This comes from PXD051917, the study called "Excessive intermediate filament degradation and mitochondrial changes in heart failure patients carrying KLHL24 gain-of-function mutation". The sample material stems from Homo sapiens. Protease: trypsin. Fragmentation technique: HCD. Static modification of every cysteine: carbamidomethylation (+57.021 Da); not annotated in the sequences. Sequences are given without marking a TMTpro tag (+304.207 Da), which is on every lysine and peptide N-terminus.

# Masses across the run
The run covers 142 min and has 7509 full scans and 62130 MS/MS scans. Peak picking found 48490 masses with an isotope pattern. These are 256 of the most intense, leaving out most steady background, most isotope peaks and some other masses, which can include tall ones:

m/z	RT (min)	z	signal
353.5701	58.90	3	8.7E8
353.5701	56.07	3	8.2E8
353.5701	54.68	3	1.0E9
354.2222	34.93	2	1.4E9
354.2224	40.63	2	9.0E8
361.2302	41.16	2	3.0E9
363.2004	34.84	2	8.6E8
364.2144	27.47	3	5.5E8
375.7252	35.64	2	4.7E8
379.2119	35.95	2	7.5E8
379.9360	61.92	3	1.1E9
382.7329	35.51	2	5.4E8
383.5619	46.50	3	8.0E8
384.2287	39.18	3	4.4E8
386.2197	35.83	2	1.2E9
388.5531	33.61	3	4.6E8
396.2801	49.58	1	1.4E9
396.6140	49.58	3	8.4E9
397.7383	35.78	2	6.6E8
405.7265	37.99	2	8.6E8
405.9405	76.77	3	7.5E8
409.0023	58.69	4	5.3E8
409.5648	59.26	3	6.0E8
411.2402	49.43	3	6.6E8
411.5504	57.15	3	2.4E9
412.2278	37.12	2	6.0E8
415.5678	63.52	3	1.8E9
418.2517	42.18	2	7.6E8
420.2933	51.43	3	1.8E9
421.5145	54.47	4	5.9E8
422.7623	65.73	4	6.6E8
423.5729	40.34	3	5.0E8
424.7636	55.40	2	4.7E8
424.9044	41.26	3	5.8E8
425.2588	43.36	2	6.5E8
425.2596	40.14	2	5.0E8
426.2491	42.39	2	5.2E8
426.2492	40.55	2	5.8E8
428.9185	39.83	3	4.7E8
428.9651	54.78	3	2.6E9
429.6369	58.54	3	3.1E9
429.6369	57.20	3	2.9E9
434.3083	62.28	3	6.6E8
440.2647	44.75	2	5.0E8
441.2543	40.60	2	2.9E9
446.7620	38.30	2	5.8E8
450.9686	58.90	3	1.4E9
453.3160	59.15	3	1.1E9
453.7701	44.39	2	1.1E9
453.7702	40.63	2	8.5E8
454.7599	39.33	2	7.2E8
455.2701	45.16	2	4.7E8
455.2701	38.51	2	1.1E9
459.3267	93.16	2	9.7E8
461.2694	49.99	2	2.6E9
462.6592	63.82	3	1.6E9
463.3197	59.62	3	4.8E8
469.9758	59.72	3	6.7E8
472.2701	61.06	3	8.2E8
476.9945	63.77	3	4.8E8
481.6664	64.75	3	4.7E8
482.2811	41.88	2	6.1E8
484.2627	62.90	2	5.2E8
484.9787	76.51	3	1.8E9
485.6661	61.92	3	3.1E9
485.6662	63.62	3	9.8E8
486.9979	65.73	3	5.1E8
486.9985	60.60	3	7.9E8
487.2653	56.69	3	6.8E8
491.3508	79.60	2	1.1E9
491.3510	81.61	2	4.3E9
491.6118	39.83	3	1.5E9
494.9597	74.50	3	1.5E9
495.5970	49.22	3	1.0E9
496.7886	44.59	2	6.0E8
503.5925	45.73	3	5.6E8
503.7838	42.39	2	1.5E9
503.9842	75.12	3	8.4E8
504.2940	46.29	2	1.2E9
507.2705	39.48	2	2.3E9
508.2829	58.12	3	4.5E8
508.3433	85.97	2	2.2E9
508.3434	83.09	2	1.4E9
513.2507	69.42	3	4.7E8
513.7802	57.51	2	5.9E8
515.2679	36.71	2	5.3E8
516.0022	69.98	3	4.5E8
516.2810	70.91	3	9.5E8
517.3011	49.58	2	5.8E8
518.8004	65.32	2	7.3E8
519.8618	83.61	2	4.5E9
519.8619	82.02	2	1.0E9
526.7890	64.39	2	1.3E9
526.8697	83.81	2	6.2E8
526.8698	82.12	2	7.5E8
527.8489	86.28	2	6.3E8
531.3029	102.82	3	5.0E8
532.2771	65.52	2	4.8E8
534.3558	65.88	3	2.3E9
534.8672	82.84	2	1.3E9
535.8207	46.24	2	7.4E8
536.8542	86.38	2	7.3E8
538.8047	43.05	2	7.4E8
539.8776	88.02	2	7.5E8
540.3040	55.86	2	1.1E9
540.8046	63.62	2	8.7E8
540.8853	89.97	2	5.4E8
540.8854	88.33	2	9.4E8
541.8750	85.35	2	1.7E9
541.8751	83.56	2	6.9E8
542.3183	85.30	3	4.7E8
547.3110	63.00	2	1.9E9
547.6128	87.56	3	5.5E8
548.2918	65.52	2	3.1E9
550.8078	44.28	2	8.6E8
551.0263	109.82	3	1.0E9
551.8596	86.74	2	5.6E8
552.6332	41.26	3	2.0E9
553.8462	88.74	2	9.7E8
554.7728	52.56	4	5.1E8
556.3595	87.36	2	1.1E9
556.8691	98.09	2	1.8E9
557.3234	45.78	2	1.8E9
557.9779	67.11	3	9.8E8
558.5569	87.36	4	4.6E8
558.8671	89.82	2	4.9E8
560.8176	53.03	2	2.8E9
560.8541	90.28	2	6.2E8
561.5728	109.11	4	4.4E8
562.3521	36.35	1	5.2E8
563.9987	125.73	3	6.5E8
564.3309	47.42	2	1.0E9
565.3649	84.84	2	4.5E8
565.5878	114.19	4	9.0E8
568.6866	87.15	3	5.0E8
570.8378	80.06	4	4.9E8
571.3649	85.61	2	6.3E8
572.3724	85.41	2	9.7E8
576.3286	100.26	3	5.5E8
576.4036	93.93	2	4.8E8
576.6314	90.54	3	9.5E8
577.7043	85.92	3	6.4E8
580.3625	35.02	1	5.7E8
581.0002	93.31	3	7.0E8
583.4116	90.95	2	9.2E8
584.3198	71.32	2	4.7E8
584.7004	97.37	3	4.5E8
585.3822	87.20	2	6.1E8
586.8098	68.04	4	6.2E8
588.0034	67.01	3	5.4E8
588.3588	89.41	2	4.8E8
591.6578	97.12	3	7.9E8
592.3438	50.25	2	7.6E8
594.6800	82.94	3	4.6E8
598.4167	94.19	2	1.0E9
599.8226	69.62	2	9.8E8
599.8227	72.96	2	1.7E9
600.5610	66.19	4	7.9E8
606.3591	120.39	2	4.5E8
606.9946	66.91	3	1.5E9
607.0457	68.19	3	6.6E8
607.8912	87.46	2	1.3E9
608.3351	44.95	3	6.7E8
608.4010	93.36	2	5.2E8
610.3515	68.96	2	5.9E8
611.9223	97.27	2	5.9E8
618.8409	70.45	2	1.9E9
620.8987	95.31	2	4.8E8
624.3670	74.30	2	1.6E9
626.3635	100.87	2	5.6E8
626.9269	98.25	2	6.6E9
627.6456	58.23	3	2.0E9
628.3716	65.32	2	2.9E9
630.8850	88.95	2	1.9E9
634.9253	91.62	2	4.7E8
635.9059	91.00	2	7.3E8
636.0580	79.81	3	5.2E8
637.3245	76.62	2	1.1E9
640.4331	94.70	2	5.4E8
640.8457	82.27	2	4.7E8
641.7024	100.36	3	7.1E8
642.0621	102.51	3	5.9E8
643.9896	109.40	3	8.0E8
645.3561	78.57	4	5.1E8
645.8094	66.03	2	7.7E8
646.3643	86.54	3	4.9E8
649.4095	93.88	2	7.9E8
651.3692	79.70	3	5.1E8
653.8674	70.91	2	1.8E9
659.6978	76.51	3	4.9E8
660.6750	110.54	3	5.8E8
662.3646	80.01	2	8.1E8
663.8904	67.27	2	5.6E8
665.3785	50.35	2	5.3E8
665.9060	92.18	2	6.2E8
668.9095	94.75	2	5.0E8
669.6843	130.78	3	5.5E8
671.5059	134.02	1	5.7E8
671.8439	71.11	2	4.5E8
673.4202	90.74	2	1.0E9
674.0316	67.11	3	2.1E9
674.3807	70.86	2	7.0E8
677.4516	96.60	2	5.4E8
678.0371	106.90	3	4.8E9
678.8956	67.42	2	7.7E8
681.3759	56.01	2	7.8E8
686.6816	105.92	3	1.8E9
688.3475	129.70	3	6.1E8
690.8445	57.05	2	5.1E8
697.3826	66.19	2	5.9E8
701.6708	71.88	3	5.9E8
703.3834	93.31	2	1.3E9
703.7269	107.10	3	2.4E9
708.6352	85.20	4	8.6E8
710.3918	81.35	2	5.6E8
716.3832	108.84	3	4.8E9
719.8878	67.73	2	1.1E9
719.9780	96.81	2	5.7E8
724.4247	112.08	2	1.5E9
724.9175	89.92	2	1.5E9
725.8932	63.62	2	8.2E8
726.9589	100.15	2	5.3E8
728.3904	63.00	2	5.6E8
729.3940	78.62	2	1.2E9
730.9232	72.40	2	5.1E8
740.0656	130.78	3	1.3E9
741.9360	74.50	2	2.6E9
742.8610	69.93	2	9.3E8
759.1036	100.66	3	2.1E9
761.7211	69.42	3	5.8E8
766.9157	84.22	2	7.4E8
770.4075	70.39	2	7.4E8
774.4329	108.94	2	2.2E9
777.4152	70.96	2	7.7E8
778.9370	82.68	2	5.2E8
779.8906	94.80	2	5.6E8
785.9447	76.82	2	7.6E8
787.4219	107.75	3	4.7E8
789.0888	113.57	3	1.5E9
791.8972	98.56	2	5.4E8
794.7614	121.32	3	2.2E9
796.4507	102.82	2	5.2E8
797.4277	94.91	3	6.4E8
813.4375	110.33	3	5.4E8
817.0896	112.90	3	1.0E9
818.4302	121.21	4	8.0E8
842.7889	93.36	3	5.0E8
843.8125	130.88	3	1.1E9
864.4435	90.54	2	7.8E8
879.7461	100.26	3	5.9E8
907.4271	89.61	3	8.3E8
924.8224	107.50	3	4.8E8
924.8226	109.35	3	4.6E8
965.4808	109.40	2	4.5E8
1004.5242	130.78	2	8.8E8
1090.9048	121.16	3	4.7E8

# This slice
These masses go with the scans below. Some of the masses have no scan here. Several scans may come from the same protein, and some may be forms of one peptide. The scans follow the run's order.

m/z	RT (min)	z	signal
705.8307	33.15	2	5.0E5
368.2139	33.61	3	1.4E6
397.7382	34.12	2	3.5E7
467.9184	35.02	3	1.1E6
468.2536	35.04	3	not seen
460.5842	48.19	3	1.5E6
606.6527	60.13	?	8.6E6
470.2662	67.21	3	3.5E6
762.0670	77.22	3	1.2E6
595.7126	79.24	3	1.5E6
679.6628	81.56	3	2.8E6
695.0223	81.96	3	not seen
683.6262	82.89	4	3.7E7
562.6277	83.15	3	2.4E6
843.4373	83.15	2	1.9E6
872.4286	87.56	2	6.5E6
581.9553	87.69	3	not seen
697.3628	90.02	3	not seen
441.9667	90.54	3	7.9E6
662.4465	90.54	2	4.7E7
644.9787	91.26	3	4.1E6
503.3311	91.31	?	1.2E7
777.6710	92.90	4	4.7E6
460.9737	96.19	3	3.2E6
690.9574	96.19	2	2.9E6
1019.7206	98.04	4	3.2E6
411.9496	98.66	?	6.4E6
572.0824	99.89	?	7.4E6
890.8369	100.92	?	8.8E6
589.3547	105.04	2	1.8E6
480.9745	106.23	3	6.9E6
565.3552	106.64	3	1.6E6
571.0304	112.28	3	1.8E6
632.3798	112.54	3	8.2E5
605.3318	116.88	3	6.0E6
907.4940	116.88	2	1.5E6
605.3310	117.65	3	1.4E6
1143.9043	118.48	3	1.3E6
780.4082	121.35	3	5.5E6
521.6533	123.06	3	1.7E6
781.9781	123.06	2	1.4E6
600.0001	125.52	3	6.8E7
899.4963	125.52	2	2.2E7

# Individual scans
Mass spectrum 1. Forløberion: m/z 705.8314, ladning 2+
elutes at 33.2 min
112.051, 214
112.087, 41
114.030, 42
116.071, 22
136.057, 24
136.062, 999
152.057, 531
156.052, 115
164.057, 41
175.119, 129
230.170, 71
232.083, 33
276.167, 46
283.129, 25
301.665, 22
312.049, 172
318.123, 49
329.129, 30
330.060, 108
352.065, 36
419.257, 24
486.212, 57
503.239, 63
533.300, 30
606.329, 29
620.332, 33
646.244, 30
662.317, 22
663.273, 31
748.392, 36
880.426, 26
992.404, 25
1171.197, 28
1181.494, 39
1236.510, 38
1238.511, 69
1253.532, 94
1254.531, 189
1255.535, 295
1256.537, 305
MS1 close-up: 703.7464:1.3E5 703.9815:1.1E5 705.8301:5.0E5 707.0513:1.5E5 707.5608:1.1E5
Proposed peptides:
  NNSQCPACR [probable]
Protein: ORC ubiquitin ligase 1 (OBI1, Q5W0B1)
Peak assignments: 175.119 (y1), 503.239 (y4), 663.273 (y5), 992.404 (y8), 419.257 (b1), 533.300 (b2), 620.332 (b3), 748.392 (b4), 318.123 (y2-17), 486.212 (y4-17), 646.244 (y5-17), 112.087 (imm. R-17)

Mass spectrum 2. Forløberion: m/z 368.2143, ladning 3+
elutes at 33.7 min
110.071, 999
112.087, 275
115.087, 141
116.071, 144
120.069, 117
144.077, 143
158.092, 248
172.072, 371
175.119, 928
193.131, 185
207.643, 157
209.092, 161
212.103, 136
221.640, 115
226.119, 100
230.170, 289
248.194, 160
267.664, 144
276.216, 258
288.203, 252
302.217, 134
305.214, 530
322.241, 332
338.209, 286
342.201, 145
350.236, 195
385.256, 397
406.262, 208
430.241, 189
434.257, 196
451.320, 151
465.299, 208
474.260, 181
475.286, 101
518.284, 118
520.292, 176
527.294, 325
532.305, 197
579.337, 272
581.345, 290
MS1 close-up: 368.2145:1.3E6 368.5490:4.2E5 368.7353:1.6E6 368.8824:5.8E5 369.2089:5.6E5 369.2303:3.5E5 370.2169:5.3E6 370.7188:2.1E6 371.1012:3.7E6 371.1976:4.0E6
Proposed peptides:
  DRPPSAR [secure]
Protein: Protein TASOR 2 (TASOR2, Q5VWN6)
Peak assignments: 175.119 (y1), 430.241 (y4), 527.294 (y5), 342.201 (y6^2), 158.092 (y1-17), 112.087 (imm. R-17), 305.214 (intact tag)

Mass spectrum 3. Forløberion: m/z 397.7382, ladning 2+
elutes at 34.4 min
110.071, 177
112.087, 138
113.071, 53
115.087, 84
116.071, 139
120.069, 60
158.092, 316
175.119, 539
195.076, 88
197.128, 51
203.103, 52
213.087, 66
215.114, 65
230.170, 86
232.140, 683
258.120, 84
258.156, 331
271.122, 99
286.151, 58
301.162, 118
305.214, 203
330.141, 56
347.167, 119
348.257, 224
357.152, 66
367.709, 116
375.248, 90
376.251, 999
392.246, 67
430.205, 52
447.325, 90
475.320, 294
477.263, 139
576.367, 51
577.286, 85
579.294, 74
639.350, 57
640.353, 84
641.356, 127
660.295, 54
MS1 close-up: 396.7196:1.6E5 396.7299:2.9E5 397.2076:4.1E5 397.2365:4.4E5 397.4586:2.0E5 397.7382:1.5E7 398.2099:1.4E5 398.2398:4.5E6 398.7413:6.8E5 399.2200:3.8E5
Proposed peptides: none found

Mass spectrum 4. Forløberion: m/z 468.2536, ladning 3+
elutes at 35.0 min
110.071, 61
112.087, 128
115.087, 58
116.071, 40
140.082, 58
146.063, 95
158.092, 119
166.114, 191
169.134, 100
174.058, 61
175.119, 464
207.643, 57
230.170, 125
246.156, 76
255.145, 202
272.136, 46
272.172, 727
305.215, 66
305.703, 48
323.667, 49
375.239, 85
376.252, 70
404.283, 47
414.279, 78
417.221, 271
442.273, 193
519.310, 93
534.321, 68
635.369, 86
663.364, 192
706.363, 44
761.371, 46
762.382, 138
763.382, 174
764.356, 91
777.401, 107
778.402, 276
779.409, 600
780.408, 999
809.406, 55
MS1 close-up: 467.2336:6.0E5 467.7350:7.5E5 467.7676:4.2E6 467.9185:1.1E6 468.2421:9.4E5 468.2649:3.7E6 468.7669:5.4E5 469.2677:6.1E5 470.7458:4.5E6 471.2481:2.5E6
Proposed peptides:
  HPVSTSENAR with an M+1 precursor [favoured]
Protein: Protein TASOR 2 (TASOR2, Q5VWN6), if the peptide is right
Peak assignments: 175.119 (y1), 246.156 (y2), 764.356 (y7), 442.273 (b1), 158.092 (y1-17), 414.279 (a1), 110.071 (imm. H), 112.087 (imm. R-17), 305.215 (intact tag)

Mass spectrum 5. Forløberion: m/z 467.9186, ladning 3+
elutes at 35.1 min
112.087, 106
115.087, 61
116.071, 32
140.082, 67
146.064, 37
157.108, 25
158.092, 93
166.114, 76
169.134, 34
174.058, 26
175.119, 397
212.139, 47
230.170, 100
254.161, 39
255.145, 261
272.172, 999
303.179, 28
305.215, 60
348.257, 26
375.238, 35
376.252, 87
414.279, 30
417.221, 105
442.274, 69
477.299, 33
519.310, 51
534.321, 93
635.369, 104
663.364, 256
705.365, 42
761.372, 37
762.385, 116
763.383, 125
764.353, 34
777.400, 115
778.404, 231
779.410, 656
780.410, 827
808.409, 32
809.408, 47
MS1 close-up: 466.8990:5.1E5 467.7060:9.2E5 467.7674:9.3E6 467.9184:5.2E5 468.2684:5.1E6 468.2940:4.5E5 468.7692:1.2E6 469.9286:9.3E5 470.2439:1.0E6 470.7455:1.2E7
Proposed peptides:
  HPVSTSENAR [probable]
Protein: Protein TASOR 2 (TASOR2, Q5VWN6)
Peak assignments: 175.119 (y1), 764.353 (y7), 442.274 (b1), 157.108 (y1-18), 158.092 (y1-17), 414.279 (a1), 112.087 (imm. R-17), 305.215 (intact tag)

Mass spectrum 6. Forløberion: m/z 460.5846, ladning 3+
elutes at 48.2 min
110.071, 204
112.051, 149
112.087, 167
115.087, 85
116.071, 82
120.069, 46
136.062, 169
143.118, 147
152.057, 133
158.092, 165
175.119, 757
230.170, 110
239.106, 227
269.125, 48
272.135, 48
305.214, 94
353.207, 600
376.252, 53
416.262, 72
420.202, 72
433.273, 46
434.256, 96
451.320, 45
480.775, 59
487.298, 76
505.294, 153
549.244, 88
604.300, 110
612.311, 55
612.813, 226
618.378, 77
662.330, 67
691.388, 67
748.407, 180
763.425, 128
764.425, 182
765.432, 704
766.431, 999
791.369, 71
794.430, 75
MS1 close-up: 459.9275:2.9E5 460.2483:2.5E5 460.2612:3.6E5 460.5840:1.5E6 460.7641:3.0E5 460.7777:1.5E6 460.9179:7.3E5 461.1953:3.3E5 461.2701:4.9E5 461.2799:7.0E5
Proposed peptides:
  QREIEMNR [secure]
Protein: Unconventional myosin-VI (MYO6, Q9UM54)
Peak assignments: 175.119 (y1), 420.202 (y3), 549.244 (y4), 662.330 (y5), 791.369 (y6), 433.273 (b1), 480.775 (b5^2), 158.092 (y1-17), 272.135 (y2-17), 112.087 (imm. R-17), 305.214 (intact tag)

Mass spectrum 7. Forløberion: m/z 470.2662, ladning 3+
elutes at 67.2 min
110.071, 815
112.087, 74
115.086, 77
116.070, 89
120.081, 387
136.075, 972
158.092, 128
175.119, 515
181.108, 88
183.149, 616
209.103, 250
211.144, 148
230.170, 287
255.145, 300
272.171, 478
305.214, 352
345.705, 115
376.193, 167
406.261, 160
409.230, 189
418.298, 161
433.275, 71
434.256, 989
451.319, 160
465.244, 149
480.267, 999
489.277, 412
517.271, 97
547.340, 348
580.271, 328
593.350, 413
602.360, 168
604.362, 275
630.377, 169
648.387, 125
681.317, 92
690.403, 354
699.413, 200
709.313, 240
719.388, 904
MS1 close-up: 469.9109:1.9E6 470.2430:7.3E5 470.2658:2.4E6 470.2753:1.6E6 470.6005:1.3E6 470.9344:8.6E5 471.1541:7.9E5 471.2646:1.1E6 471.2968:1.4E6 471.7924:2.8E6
Proposed peptides:
  ELGDPIAHPR [secure]
Protein: Zinc finger protein 691 (ZNF691, Q5VV52)
Peak assignments: 175.119 (y1), 272.171 (y2), 409.230 (y3), 480.267 (y4), 593.350 (y5), 690.403 (y6), 345.705 (y6^2), 434.256 (b1), 547.340 (b2), 604.362 (b3), 719.388 (b4), 158.092 (y1-17), 255.145 (y2-17), 406.261 (a1), 181.108 (internal-AH-28), 183.149 (internal-PI-28), 209.103 (internal-AH), 211.144 (internal-PI), 110.071 (imm. H), 112.087 (imm. R-17), 305.214 (intact tag)

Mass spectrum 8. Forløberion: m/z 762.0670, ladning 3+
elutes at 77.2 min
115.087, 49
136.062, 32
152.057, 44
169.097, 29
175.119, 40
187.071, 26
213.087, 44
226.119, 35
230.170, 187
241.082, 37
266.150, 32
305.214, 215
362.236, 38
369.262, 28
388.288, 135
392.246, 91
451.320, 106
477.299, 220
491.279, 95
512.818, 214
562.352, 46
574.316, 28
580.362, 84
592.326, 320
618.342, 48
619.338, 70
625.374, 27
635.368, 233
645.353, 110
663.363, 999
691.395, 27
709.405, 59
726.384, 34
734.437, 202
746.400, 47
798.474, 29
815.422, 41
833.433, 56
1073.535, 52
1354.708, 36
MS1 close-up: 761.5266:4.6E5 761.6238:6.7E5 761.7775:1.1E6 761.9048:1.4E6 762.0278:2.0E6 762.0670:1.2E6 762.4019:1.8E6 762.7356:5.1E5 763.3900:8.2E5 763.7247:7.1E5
Proposed peptides:
  SPEQSPPAINANTLQQER [probable]
Protein: Lysosomal cholesterol signaling protein (GPR155, Q7Z3F1)
Peak assignments: 175.119 (y1), 1073.535 (y9), 1354.708 (y12), 726.384 (y13^2), 392.246 (b1), 618.342 (b3), 746.400 (b4), 833.433 (b5), 815.422 (b5-18), 305.214 (intact tag)

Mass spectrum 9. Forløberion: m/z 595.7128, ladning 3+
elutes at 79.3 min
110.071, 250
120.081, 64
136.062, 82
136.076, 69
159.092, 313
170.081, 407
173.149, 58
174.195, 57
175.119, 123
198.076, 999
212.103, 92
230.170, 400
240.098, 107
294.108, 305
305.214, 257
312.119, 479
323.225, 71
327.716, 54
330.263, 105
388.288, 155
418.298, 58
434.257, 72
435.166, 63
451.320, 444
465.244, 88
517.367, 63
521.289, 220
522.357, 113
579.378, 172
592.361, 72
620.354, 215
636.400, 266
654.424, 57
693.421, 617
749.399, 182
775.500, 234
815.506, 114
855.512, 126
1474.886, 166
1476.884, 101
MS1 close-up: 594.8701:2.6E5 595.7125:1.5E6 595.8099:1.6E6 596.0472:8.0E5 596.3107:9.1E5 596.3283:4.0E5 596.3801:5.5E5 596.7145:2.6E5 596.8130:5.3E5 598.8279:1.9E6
Proposed peptides:
  CIKPNLK [probable]
Protein: Unconventional myosin-VI (MYO6, Q9UM54)
Peak assignments: 451.320 (y1), 775.500 (y4), 465.244 (b1), 305.214 (intact tag)

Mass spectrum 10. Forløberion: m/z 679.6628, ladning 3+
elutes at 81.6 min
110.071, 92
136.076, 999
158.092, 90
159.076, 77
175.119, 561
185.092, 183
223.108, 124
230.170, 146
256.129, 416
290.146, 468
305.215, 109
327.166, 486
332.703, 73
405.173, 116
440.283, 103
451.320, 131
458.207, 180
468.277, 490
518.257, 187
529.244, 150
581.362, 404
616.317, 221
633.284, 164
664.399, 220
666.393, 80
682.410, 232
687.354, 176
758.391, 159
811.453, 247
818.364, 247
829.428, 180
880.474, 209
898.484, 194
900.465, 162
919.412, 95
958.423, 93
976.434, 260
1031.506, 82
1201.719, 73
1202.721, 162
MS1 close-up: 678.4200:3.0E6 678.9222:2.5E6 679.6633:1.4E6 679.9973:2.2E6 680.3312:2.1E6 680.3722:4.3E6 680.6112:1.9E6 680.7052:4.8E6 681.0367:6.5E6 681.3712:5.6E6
Proposed peptides:
  YLTESYGTGQDIDDR [secure]
Protein: Unconventional myosin-VI (MYO6, Q9UM54)
Peak assignments: 175.119 (y1), 290.146 (y2), 405.173 (y3), 518.257 (y4), 633.284 (y5), 818.364 (y7), 919.412 (y8), 976.434 (y9), 468.277 (b1), 581.362 (b2), 682.410 (b3), 811.453 (b4), 898.484 (b5), 158.092 (y1-17), 958.423 (y9-18), 664.399 (b3-18), 880.474 (b5-18), 440.283 (a1), 159.076 (internal-GT), 136.076 (imm. Y), 305.215 (intact tag)

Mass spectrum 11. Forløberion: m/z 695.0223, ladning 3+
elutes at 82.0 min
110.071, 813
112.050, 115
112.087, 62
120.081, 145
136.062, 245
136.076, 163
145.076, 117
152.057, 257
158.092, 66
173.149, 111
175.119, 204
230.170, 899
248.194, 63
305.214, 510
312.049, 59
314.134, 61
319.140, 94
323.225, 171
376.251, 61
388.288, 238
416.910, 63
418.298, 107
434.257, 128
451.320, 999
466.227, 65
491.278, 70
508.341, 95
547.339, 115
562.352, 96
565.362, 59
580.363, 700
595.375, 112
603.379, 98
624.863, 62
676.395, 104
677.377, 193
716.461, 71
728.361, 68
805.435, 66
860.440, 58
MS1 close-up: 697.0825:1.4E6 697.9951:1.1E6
Proposed peptides: no reliable match

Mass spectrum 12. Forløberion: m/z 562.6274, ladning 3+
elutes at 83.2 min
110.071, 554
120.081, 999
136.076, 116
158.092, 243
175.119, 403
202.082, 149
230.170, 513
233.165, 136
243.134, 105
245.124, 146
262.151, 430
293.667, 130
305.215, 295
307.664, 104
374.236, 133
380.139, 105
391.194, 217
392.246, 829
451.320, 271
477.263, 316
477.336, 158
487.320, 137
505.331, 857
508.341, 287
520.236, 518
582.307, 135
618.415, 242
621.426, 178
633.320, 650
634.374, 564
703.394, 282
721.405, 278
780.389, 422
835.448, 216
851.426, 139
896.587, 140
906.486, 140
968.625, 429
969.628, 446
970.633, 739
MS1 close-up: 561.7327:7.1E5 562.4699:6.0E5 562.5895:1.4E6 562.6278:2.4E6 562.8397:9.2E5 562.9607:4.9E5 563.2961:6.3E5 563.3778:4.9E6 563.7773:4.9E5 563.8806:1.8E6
Proposed peptides:
  SIESNAFIEESR [secure]
Protein: Protein Smaug homolog 2 (SAMD4B, Q5PRF9)
Peak assignments: 175.119 (y1), 262.151 (y2), 391.194 (y3), 520.236 (y4), 633.320 (y5), 780.389 (y6), 851.426 (y7), 392.246 (b1), 505.331 (b2), 634.374 (b3), 721.405 (b4), 835.448 (b5), 906.486 (b6), 158.092 (y1-17), 245.124 (y2-17), 487.320 (b2-18), 703.394 (b4-18), 477.336 (a2), 202.082 (internal-SN), 243.134 (internal-IE), 120.081 (imm. F), 305.215 (intact tag)

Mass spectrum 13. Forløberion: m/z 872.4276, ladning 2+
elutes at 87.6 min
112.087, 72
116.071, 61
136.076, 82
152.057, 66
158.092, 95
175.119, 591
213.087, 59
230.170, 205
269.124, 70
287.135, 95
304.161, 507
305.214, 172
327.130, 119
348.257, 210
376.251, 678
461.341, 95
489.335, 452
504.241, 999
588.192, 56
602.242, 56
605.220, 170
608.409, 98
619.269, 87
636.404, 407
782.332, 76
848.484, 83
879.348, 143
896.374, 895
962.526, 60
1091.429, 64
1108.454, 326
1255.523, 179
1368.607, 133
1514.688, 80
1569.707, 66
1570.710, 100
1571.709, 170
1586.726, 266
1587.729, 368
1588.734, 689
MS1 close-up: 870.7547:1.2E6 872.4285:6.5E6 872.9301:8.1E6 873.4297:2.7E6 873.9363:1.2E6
Proposed peptides:
  AIFPDNYDAEER [secure]
Protein: Inactive ADP-ribosyltransferase ARH2 (ADPRHL1, Q8NDY3)
Peak assignments: 175.119 (y1), 304.161 (y2), 504.241 (y4), 619.269 (y5), 782.332 (y6), 896.374 (y7), 1108.454 (y9), 1255.523 (y10), 1368.607 (y11), 376.251 (b1), 489.335 (b2), 636.404 (b3), 848.484 (b5), 962.526 (b6), 158.092 (y1-17), 287.135 (y2-17), 602.242 (y5-17), 879.348 (y7-17), 1091.429 (y9-17), 348.257 (a1), 461.341 (a2), 608.409 (a3), 213.087 (internal-PD), 327.130 (internal-PDN), 605.220 (internal-PDNYD), 112.087 (imm. R-17), 136.076 (imm. Y), 305.214 (intact tag)

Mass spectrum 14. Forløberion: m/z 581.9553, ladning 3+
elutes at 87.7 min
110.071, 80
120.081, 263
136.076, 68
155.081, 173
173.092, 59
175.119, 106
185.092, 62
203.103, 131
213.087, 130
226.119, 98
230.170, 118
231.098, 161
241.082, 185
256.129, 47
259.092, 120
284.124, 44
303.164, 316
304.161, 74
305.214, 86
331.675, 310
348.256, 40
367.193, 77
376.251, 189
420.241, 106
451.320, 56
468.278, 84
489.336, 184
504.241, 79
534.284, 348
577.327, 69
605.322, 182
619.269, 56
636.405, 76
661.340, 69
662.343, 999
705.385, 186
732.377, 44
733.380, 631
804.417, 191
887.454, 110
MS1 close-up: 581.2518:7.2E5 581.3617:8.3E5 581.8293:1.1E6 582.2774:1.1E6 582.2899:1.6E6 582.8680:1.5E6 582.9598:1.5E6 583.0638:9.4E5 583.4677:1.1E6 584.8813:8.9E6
The same neutral mass as scan 13, at another charge and at about the same time. Shared peaks include scan 13's b1, b2, b3, y1, y2, y4 and y5.
Proposed peptides:
  AIFPDNYDAEER [secure]
Protein: Inactive ADP-ribosyltransferase ARH2 (ADPRHL1, Q8NDY3)
Peak assignments: 175.119 (y1), 304.161 (y2), 504.241 (y4), 619.269 (y5), 376.251 (b1), 489.336 (b2), 636.405 (b3), 348.256 (a1), 120.081 (imm. F), 136.076 (imm. Y), 305.214 (intact tag)

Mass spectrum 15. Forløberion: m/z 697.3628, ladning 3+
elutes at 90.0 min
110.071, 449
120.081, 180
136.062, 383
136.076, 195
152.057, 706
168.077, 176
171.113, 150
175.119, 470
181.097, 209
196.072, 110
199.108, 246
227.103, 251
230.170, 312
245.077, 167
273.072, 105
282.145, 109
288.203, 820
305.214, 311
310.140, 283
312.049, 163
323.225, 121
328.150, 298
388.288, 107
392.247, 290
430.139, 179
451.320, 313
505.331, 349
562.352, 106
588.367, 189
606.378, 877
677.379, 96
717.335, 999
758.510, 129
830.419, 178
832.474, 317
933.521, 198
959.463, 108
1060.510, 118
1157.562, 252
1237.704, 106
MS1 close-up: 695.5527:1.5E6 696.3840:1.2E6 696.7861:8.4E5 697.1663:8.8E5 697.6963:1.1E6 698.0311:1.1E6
Proposed peptides:
  SITPETPTEIPCGDIR [secure]
Protein: Sodium-dependent serotonin transporter (SLC6A4, P31645)
Peak assignments: 175.119 (y1), 288.203 (y2), 717.335 (y6), 830.419 (y7), 959.463 (y8), 1060.510 (y9), 1157.562 (y10), 392.247 (b1), 505.331 (b2), 606.378 (b3), 832.474 (b5), 933.521 (b6), 588.367 (b3-18), 171.113 (internal-TP-28), 181.097 (internal-TP-18), 199.108 (internal-TP), 227.103 (internal-PE), 310.140 (internal-TPE-18), 328.150 (internal-TPE), 430.139 (internal-PCGD), 305.214 (intact tag)

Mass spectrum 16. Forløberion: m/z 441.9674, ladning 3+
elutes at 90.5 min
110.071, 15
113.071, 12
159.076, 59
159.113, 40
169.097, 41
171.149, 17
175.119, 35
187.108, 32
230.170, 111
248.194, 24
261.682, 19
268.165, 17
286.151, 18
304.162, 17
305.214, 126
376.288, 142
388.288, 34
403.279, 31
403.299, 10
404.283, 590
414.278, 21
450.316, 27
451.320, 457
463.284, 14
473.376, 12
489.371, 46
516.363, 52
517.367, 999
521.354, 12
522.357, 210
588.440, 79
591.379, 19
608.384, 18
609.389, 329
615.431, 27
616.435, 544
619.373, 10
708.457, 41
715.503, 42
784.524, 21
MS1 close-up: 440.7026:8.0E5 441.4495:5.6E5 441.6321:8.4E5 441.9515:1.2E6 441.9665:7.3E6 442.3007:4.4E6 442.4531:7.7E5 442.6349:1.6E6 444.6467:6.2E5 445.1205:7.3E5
Proposed peptides:
  VLVVSAK [secure]
Protein: BolA-like protein 2 (BOLA2, Q9H3K6)
Peak assignments: 451.320 (y1), 522.357 (y2), 261.682 (y2^2), 609.389 (y3), 708.457 (y4), 404.283 (b1), 517.367 (b2), 616.435 (b3), 715.503 (b4), 591.379 (y3-18), 784.524 (b5-18), 376.288 (a1), 489.371 (a2), 588.440 (a3), 159.076 (internal-SA), 159.113 (internal-VS-28), 169.097 (internal-VS-18), 187.108 (internal-VS), 305.214 (intact tag)

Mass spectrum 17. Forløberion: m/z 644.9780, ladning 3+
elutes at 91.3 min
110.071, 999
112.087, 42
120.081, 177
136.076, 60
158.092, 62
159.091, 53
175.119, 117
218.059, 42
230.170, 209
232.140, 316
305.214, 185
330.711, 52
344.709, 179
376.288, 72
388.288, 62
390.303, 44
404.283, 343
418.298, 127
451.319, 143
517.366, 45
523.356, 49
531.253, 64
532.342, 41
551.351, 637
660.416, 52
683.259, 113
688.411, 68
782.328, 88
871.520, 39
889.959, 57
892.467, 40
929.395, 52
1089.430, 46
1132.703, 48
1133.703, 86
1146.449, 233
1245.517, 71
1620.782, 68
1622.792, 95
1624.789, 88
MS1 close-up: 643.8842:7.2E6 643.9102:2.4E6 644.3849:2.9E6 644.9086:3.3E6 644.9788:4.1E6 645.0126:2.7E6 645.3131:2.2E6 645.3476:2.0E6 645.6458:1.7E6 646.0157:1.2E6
Proposed peptides:
  VFHVGCFVCSTCR [secure]
Protein: Thyroid receptor-interacting protein 6 (TRIP6, Q15654)
Peak assignments: 175.119 (y1), 683.259 (y5), 782.328 (y6), 929.395 (y7), 1089.430 (y8), 1146.449 (y9), 1245.517 (y10), 404.283 (b1), 551.351 (b2), 688.411 (b3), 344.709 (b3^2), 158.092 (y1-17), 376.288 (a1), 523.356 (a2), 660.416 (a3), 218.059 (internal-GC), 110.071 (imm. H), 112.087 (imm. R-17), 120.081 (imm. F), 305.214 (intact tag)

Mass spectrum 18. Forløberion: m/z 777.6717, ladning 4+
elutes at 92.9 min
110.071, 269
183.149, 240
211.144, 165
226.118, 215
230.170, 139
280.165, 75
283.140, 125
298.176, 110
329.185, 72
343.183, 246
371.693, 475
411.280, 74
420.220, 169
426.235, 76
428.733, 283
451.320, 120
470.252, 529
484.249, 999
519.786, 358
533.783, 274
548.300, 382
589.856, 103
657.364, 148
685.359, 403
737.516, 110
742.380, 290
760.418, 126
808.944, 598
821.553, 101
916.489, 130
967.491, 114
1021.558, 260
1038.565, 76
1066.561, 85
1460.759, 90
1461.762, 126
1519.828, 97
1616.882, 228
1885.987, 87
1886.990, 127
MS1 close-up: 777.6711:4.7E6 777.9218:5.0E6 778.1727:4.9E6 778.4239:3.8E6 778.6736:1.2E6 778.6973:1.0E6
Proposed peptides:
  GGEHGPQVPLSQPPEDELDRLTK [secure]
Protein: Thyroid receptor-interacting protein 6 (TRIP6, Q15654)
Peak assignments: 451.320 (y1), 821.553 (y4), 411.280 (y4^2), 589.856 (y7^2), 1519.828 (y10), 760.418 (y10^2), 1616.882 (y11), 808.944 (y11^2), 916.489 (y13^2), 1021.558 (y15^2), 548.300 (b3), 685.359 (b4), 343.183 (b4^2), 742.380 (b5), 371.693 (b5^2), 420.220 (b6^2), 967.491 (b7), 484.249 (b7^2), 1066.561 (b8), 533.783 (b8^2), 657.364 (a4), 1038.565 (a8), 183.149 (internal-PL-28), 211.144 (internal-PL), 226.118 (internal-PQ), 280.165 (internal-PLS-18), 283.140 (internal-GPQ), 298.176 (internal-PLS), 426.235 (internal-PLSQ), 110.071 (imm. H)

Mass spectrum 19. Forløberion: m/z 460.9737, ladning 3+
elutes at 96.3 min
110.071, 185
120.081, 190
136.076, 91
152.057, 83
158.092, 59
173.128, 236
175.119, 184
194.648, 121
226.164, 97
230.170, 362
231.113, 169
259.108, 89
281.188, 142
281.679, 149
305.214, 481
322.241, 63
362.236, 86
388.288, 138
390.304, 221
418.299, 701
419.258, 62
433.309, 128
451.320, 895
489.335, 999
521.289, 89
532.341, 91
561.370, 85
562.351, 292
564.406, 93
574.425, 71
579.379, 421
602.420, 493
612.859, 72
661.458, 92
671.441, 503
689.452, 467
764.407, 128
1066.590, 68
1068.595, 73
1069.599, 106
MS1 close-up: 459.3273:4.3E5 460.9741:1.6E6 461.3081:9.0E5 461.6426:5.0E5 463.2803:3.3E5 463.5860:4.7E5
Proposed peptides:
  IALSIQK [probable]
Protein: Protein Smaug homolog 2 (SAMD4B, Q5PRF9)
Peak assignments: 451.320 (y1), 226.164 (y1^2), 579.379 (y2), 418.299 (b1), 489.335 (b2), 602.420 (b3), 689.452 (b4), 433.309 (y1-18), 561.370 (y2-18), 562.351 (y2-17), 281.679 (y2-17^2), 671.441 (b4-18), 390.304 (a1), 574.425 (a3), 661.458 (a4), 305.214 (intact tag)

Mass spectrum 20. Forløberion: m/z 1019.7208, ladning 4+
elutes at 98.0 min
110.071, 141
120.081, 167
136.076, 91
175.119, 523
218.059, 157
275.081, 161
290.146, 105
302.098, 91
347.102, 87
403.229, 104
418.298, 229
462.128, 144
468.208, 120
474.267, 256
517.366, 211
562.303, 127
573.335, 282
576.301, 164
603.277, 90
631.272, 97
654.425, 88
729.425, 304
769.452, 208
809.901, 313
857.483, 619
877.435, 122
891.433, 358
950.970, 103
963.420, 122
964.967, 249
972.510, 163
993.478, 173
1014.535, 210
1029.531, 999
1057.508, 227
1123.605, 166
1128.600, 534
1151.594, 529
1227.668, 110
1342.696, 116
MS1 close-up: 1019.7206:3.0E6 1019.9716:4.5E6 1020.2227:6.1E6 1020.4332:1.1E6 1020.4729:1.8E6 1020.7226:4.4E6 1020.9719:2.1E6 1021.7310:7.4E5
Proposed peptides:
  LVHDMNHPPSGEYFGQCGGCGEDVVGDGAGVVALDR [secure]
Protein: Thyroid receptor-interacting protein 6 (TRIP6, Q15654)
Peak assignments: 175.119 (y1), 290.146 (y2), 403.229 (y3), 474.267 (y4), 573.335 (y5), 729.425 (y7), 857.483 (y9), 972.510 (y10), 1029.531 (y11), 1128.600 (y12), 1227.668 (y13), 1342.696 (y14), 418.298 (b1), 517.366 (b2), 654.425 (b3), 769.452 (b4), 1014.535 (b6), 1151.594 (b7), 576.301 (b7^2), 809.901 (b12^2), 891.433 (b13^2), 964.967 (b14^2), 993.478 (b15^2), 1057.508 (b16^2), 1123.605 (a7), 218.059 (internal-CG), 275.081 (internal-CGG), 302.098 (internal-GED), 347.102 (internal-CGE), 462.128 (internal-CGED), 468.208 (internal-PPSGE), 631.272 (internal-PPSGEY), 110.071 (imm. H), 120.081 (imm. F), 136.076 (imm. Y)

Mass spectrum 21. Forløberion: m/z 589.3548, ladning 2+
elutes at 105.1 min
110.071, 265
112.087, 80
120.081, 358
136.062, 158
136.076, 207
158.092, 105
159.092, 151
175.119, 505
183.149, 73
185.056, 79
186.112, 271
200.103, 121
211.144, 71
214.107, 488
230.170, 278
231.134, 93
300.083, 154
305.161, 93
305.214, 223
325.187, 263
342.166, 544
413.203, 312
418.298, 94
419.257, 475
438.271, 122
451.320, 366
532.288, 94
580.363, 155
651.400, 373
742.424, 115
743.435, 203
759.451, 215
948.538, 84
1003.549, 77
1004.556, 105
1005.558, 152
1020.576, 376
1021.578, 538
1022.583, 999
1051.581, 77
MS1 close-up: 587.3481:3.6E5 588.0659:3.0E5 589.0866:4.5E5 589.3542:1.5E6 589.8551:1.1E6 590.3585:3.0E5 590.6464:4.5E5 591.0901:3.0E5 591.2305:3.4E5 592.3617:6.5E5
Proposed peptides:
  NPLNLFR [secure]
Protein: Suppressor of tumorigenicity 7 protein (ST7, Q9NRC1) (or a close relative)
Peak assignments: 175.119 (y1), 759.451 (y6), 419.257 (b1), 743.435 (b4), 158.092 (y1-17), 305.161 (y2-17), 532.288 (y4-17), 742.424 (y6-17), 325.187 (internal-PLN), 438.271 (internal-PLNL), 112.087 (imm. R-17), 120.081 (imm. F), 305.214 (intact tag)

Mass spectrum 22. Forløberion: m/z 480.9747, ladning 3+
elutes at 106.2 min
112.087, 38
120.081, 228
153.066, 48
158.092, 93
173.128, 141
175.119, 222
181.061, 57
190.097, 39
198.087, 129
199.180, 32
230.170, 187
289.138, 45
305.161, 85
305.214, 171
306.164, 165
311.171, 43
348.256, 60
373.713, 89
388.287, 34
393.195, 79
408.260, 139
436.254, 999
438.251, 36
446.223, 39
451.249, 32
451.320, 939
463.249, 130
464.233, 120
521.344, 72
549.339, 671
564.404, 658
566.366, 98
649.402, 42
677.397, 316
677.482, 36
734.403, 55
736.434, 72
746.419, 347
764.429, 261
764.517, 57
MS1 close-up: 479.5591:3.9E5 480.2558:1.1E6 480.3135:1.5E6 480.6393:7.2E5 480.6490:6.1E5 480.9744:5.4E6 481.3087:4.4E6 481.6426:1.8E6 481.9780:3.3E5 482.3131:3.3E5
Proposed peptides:
  MLQSLLK [favoured]
  MLQSIIK [outside chance]
Protein: Unconventional myosin-VI (MYO6, Q9UM54) (or a close relative)
Peak assignments (top candidate): 451.320 (y1), 564.404 (y2), 677.482 (y3), 764.517 (y4), 436.254 (b1), 549.339 (b2), 677.397 (b3), 764.429 (b4), 746.419 (b4-18), 408.260 (a1), 521.344 (a2), 649.402 (a3), 736.434 (a4), 305.214 (intact tag)

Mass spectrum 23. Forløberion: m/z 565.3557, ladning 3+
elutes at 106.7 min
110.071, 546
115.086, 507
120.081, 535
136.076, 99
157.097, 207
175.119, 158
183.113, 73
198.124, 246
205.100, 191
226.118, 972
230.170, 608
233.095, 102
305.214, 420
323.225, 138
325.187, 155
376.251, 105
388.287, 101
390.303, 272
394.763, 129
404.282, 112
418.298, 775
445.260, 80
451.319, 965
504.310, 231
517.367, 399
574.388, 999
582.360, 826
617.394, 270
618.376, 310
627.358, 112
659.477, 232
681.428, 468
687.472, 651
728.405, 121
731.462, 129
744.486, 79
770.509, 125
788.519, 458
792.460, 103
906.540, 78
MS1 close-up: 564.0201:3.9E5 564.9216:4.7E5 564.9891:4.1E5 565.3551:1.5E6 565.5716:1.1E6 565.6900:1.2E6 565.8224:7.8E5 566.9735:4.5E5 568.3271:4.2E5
Proposed peptides:
  LVGITPQVMK [secure]
Protein: Vacuolar protein sorting-associated protein 8 homolog (VPS8, Q8N3P4)
Peak assignments: 451.319 (y1), 582.360 (y2), 681.428 (y3), 906.540 (y5), 418.298 (b1), 517.367 (b2), 574.388 (b3), 687.472 (b4), 788.519 (b5), 792.460 (y4-17), 445.260 (y5-17^2), 770.509 (b5-18), 390.303 (a1), 659.477 (a4), 157.097 (internal-VG), 198.124 (internal-PQ-28), 226.118 (internal-PQ), 325.187 (internal-PQV), 305.214 (intact tag)

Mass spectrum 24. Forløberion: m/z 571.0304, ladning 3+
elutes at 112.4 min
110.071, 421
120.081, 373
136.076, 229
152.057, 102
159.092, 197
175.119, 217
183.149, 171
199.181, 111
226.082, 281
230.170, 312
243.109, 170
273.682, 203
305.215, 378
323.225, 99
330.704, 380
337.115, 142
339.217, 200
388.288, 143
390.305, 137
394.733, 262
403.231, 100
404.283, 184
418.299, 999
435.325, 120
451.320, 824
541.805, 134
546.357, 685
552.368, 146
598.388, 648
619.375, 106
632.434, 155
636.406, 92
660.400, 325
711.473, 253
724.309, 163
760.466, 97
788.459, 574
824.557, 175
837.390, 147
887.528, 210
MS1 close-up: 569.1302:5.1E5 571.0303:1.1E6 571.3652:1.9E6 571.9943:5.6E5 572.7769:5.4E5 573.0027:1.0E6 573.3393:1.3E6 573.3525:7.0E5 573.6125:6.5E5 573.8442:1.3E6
Proposed peptides:
  LQNQVLLFK [secure]
Protein: Vacuolar protein sorting-associated protein 8 homolog (VPS8, Q8N3P4)
Peak assignments: 451.320 (y1), 598.388 (y2), 711.473 (y3), 824.557 (y4), 418.299 (b1), 546.357 (b2), 660.400 (b3), 788.459 (b4), 887.528 (b5), 390.305 (a1), 760.466 (a4), 243.109 (internal-QN), 120.081 (imm. F), 305.215 (intact tag)

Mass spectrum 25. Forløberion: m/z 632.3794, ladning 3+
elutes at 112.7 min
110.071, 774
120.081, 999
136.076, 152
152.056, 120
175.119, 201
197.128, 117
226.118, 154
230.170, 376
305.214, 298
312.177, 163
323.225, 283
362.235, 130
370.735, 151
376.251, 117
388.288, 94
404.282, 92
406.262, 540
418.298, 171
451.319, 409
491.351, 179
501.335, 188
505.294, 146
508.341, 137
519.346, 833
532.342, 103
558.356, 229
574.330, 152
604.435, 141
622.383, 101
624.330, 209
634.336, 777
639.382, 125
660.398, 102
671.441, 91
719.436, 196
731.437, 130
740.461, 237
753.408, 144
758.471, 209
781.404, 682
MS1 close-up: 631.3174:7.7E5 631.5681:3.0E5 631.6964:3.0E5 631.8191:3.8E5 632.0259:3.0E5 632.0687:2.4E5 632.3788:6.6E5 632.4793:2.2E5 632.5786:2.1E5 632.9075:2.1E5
Proposed peptides:
  GPVLSLAFSPNGK [secure]
Protein: TAF5-like RNA polymerase II p300/CBP-associated factor-associated factor 65 kDa subunit 5L (TAF5L, O75529)
Peak assignments: 451.319 (y1), 508.341 (y2), 622.383 (y3), 719.436 (y4), 362.235 (b1), 558.356 (b3), 671.441 (b4), 758.471 (b5), 740.461 (b5-18), 120.081 (imm. F), 305.214 (intact tag)

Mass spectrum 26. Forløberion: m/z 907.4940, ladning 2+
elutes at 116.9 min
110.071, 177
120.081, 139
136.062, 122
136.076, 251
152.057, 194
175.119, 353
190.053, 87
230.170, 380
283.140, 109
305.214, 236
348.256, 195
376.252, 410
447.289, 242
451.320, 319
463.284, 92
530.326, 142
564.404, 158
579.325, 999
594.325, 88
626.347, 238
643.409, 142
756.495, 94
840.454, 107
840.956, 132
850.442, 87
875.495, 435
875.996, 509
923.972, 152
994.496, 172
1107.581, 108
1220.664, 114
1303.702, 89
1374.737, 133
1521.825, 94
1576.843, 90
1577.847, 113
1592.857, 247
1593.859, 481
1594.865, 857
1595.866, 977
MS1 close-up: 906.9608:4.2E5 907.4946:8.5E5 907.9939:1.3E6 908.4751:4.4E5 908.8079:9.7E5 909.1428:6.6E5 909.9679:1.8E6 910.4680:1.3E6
Proposed peptides:
  AAM(ox)LLGSVGDALGYR [secure]
Protein: Inactive ADP-ribosyltransferase ARH2 (ADPRHL1, Q8NDY3)
Peak assignments: 175.119 (y1), 579.325 (y5), 850.442 (y8), 994.496 (y10), 1107.581 (y11), 1220.664 (y12), 376.252 (b1), 447.289 (b2), 594.325 (b3), 1303.702 (y13-64), 1374.737 (y14-64), 530.326 (b3-64), 643.409 (b4-64), 756.495 (b5-64), 348.256 (a1), 875.495 (precursor-64^2), 136.076 (imm. Y), 305.214 (intact tag), 875.996 (precursor-64^2 M+1)

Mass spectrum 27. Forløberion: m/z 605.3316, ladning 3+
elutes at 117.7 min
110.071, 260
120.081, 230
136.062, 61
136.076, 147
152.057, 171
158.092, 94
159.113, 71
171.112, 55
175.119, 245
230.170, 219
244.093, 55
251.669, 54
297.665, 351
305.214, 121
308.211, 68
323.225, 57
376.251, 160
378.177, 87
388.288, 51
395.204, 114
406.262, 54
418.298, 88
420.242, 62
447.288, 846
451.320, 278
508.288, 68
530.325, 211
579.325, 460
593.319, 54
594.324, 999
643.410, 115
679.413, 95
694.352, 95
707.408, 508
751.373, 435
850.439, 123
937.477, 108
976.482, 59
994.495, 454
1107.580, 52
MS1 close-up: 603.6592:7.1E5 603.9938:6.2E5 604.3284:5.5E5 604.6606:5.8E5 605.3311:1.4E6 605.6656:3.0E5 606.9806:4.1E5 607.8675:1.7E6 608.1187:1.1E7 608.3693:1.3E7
Same neutral mass as scan 26, at another charge. Shared peaks include that scan's b1, b2, b3, y1, y5, y8, y10 and y11.
Proposed peptides:
  AAM(ox)LLGSVGDALGYR [secure]
Protein: Inactive ADP-ribosyltransferase ARH2 (ADPRHL1, Q8NDY3)
Peak assignments: 175.119 (y1), 395.204 (y3), 508.288 (y4), 579.325 (y5), 694.352 (y6), 751.373 (y7), 850.439 (y8), 937.477 (y9), 994.495 (y10), 1107.580 (y11), 376.251 (b1), 447.288 (b2), 594.324 (b3), 707.408 (b4), 158.092 (y1-17), 378.177 (y3-17), 976.482 (y10-18), 530.325 (b3-64), 643.410 (b4-64), 679.413 (a4), 171.112 (internal-LG), 244.093 (internal-GDA), 136.076 (imm. Y), 305.214 (intact tag)

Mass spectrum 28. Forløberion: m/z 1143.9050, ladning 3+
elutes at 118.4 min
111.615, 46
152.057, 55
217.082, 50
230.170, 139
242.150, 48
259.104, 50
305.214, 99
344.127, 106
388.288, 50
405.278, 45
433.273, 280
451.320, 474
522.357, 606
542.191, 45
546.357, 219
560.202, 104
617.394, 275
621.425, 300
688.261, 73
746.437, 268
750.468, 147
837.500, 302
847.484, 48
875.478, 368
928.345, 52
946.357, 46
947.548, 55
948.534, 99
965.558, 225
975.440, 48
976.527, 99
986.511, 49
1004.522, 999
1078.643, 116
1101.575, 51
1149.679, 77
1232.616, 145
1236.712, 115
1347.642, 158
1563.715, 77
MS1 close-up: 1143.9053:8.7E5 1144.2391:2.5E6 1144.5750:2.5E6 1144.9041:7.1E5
Proposed peptides:
  QLAEEEPMDTDQGNSMLSAIQSEVAK [secure]
Protein: Ubiquitin carboxyl-terminal hydrolase isozyme L5 (UCHL5, Q9Y5K5)
Peak assignments: 451.320 (y1), 522.357 (y2), 621.425 (y3), 750.468 (y4), 837.500 (y5), 965.558 (y6), 1078.643 (y7), 1149.679 (y8), 1236.712 (y9), 433.273 (b1), 546.357 (b2), 617.394 (b3), 746.437 (b4), 875.478 (b5), 1004.522 (b6), 1101.575 (b7), 1232.616 (b8), 1347.642 (b9), 1563.715 (b11), 947.548 (y6-18), 948.534 (y6-17), 986.511 (b6-18), 405.278 (a1), 847.484 (a5), 976.527 (a6), 217.082 (internal-DT), 242.150 (internal-IQ), 259.104 (internal-GNS), 344.127 (internal-PMD), 560.202 (internal-PMDTD), 688.261 (internal-PMDTDQ), 305.214 (intact tag)

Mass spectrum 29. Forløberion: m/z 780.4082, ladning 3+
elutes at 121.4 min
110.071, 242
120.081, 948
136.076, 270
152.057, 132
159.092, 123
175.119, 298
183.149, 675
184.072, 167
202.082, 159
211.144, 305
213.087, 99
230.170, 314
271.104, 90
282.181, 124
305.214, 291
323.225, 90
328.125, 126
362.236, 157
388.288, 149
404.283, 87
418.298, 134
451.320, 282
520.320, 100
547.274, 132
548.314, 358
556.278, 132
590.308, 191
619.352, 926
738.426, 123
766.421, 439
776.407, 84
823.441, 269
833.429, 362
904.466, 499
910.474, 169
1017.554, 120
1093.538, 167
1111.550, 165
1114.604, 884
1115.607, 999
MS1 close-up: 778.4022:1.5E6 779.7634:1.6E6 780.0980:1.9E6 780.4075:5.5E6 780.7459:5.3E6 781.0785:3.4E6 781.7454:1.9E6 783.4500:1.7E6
Proposed peptides:
  GWAFGSNSLPIAGSVGMGVAR with an M+1 precursor [probable]
Protein: Protein Smaug homolog 2 (SAMD4B, Q5PRF9)
Peak assignments: 175.119 (y1), 590.308 (y6), 776.407 (y8), 833.429 (y9), 904.466 (y10), 1017.554 (y11), 1114.604 (y12), 362.236 (b1), 548.314 (b2), 619.352 (b3), 766.421 (b4), 823.441 (b5), 910.474 (b6), 1111.550 (b8), 1093.538 (b8-18), 520.320 (a2), 738.426 (a4), 183.149 (internal-LP-28), 184.072 (internal-SN-18), 202.082 (internal-SN), 211.144 (internal-LP), 282.181 (internal-PIA), 120.081 (imm. F), 159.092 (imm. W), 305.214 (intact tag), 1115.607 (y12 M+1)

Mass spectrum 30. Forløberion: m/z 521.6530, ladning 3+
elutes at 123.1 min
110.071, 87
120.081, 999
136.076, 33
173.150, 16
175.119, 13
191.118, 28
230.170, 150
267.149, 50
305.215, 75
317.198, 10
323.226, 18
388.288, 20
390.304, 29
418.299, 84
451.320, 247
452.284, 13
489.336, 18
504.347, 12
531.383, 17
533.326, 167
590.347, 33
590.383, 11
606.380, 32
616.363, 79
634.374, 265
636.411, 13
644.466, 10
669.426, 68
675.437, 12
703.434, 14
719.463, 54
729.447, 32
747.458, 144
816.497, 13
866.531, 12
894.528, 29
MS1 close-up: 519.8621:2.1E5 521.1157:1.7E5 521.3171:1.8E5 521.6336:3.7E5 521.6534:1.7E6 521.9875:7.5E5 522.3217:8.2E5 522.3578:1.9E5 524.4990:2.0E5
Proposed peptides:
  LDTIFFAK [secure]
Protein: Ubiquitin carboxyl-terminal hydrolase isozyme L5 (UCHL5, Q9Y5K5)
Peak assignments: 451.320 (y1), 669.426 (y3), 816.497 (y4), 418.299 (b1), 533.326 (b2), 634.374 (b3), 747.458 (b4), 894.528 (b5), 504.347 (y2-18), 616.363 (b3-18), 729.447 (b4-18), 390.304 (a1), 606.380 (a3), 719.463 (a4), 866.531 (a5), 120.081 (imm. F), 305.215 (intact tag)

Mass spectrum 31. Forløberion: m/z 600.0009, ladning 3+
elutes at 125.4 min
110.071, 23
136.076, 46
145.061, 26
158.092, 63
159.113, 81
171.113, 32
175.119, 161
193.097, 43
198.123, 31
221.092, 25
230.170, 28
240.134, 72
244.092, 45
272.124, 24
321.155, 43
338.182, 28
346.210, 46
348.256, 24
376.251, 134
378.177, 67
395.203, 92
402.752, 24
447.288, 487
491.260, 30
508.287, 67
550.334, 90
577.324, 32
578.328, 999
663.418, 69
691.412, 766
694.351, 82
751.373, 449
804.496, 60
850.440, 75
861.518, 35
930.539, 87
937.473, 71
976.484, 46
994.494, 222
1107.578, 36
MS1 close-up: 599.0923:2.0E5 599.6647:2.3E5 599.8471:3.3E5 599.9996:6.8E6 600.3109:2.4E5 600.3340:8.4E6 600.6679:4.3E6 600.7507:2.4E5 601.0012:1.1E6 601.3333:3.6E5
Against scan 27, this peptide measures about 15.99 Da lighter. Shared peaks include that scan's y3, y4, y6, y7, y8, y9, y10 and y11. Shifted by that mass: that scan's b3 to 578.328, b4 to 691.412.
Proposed peptides:
  AAMLLGSVGDALGYR [secure]
Protein: Inactive ADP-ribosyltransferase ARH2 (ADPRHL1, Q8NDY3)
Peak assignments: 175.119 (y1), 338.182 (y2), 395.203 (y3), 508.287 (y4), 694.351 (y6), 751.373 (y7), 850.440 (y8), 937.473 (y9), 994.494 (y10), 1107.578 (y11), 376.251 (b1), 447.288 (b2), 578.328 (b3), 691.412 (b4), 804.496 (b5), 861.518 (b6), 158.092 (y1-17), 321.155 (y2-17), 378.177 (y3-17), 491.260 (y4-17), 976.484 (y10-18), 930.539 (b7-18), 348.256 (a1), 550.334 (a3), 663.418 (a4), 145.061 (internal-GS), 171.113 (internal-LG), 193.097 (internal-GY-28), 221.092 (internal-GY), 244.092 (internal-GDA), 272.124 (internal-VGD), 136.076 (imm. Y)

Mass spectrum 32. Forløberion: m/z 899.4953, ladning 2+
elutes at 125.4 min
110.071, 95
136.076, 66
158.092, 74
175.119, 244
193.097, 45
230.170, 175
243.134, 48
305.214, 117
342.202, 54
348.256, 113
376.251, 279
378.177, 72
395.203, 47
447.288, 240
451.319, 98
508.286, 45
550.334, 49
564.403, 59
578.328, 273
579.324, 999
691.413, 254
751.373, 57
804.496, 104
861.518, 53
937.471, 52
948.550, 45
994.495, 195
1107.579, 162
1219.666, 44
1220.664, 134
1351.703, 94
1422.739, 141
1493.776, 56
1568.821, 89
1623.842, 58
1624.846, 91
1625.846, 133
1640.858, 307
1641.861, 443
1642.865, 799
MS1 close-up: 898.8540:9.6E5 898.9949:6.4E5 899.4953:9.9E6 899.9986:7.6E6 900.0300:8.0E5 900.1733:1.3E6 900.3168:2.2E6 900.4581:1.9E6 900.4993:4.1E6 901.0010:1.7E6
The same neutral mass as scan 31, in a different charge state and at about the same time. Shared peaks include that scan's b6, y1, y3, y4, y7, y9, y10 and y11.
Proposed peptides:
  AAMLLGSVGDALGYR [secure]
Protein: Inactive ADP-ribosyltransferase ARH2 (ADPRHL1, Q8NDY3)
Peak assignments: 175.119 (y1), 395.203 (y3), 508.286 (y4), 579.324 (y5), 751.373 (y7), 937.471 (y9), 994.495 (y10), 1107.579 (y11), 1220.664 (y12), 1351.703 (y13), 1422.739 (y14), 376.251 (b1), 447.288 (b2), 578.328 (b3), 691.413 (b4), 804.496 (b5), 861.518 (b6), 948.550 (b7), 1219.666 (b10), 158.092 (y1-17), 378.177 (y3-17), 348.256 (a1), 550.334 (a3), 136.076 (imm. Y), 305.214 (intact tag)

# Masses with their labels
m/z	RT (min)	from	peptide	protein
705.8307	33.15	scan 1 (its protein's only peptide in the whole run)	NNSQCPACR	OBI1 (rests on one peptide)
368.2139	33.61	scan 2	DRPPSAR	TASOR2
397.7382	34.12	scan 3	unlabelled	-
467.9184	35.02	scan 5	HPVSTSENAR	TASOR2
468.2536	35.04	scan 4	HPVSTSENAR with an M+1 precursor (uncertain)	TASOR2, if the peptide is right
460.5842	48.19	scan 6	QREIEMNR	MYO6
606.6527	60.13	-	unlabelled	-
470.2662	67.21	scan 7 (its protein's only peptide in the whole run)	ELGDPIAHPR	ZNF691 (rests on one peptide)
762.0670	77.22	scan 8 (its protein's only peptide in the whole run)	SPEQSPPAINANTLQQER	GPR155 (rests on one peptide)
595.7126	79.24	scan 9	CIKPNLK	MYO6
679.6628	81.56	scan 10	YLTESYGTGQDIDDR	MYO6
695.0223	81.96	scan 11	unlabelled	-
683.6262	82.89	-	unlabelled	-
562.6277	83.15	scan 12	SIESNAFIEESR	SAMD4B
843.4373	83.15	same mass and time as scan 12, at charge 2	SIESNAFIEESR	SAMD4B
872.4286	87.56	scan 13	AIFPDNYDAEER	ADPRHL1
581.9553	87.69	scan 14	AIFPDNYDAEER	ADPRHL1
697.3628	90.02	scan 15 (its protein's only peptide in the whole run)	SITPETPTEIPCGDIR	SLC6A4 (rests on one peptide)
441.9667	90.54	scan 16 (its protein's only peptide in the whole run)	VLVVSAK	BOLA2 (rests on one peptide)
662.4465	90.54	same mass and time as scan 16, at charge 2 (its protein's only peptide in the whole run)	VLVVSAK	BOLA2 (rests on one peptide)
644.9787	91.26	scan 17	VFHVGCFVCSTCR	TRIP6
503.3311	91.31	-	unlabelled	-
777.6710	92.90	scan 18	GGEHGPQVPLSQPPEDELDRLTK	TRIP6
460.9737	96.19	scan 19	IALSIQK	SAMD4B
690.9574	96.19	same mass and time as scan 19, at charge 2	IALSIQK	SAMD4B
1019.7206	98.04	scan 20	LVHDMNHPPSGEYFGQCGGCGEDVVGDGAGVVALDR	TRIP6
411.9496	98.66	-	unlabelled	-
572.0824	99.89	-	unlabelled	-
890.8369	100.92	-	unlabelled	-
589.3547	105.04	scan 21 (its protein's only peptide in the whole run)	NPLNLFR	ST7 (or a close relative) (rests on one peptide)
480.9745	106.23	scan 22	MLQSLLK (I or L uncertain)	MYO6 (or a close relative)
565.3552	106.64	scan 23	LVGITPQVMK	VPS8
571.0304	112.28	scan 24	LQNQVLLFK	VPS8
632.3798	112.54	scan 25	GPVLSLAFSPNGK	TAF5L
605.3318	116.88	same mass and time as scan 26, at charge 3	AAM(ox)LLGSVGDALGYR	ADPRHL1
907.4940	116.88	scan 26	AAM(ox)LLGSVGDALGYR	ADPRHL1
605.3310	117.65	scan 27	AAM(ox)LLGSVGDALGYR	ADPRHL1
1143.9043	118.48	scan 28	QLAEEEPMDTDQGNSMLSAIQSEVAK	UCHL5
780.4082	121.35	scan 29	GWAFGSNSLPIAGSVGMGVAR with an M+1 precursor	SAMD4B
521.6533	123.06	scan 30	LDTIFFAK	UCHL5
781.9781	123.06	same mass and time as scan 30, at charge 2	LDTIFFAK	UCHL5
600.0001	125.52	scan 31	AAMLLGSVGDALGYR	ADPRHL1
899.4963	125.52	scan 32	AAMLLGSVGDALGYR	ADPRHL1

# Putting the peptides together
- Scans 2 and 5: 2 peptides of Protein TASOR 2 (TASOR2, Q5VWN6). These scans cover residues 720-726 and 1094-1103 of its 2430 residues. Scan 4 may belong here too.
- Scans 6, 9, 10 and 22: 4 peptides of Unconventional myosin-VI (MYO6, Q9UM54). These scans cover residues 167-181, 668-674, 1168-1175 and 1288-1294 of its 1294 residues. 1 of the peptides could also come from a close relative.
- Scans 12, 19 and 29: 3 peptides of Protein Smaug homolog 2 (SAMD4B, Q5PRF9). These scans cover residues 112-123, 349-355 and 550-570 of its 694 residues.
- Scans 13, 14, 26, 27, 31 and 32: 2 peptides of Inactive ADP-ribosyltransferase ARH2 (ADPRHL1, Q8NDY3). These scans cover residues 6-20 and 245-256 of its 354 residues.
- Scans 17, 18 and 20: 3 peptides of Thyroid receptor-interacting protein 6 (TRIP6, Q15654). These scans cover residues 239-261 and 263-311 of its 476 residues.
- Scans 23 and 24: 2 peptides of Vacuolar protein sorting-associated protein 8 homolog (VPS8, Q8N3P4). These scans cover residues 628-637 and 995-1003 of its 1428 residues.
- Scans 28 and 30: 2 peptides of Ubiquitin carboxyl-terminal hydrolase isozyme L5 (UCHL5, Q9Y5K5). These scans cover residues 74-81 and 241-266 of its 329 residues.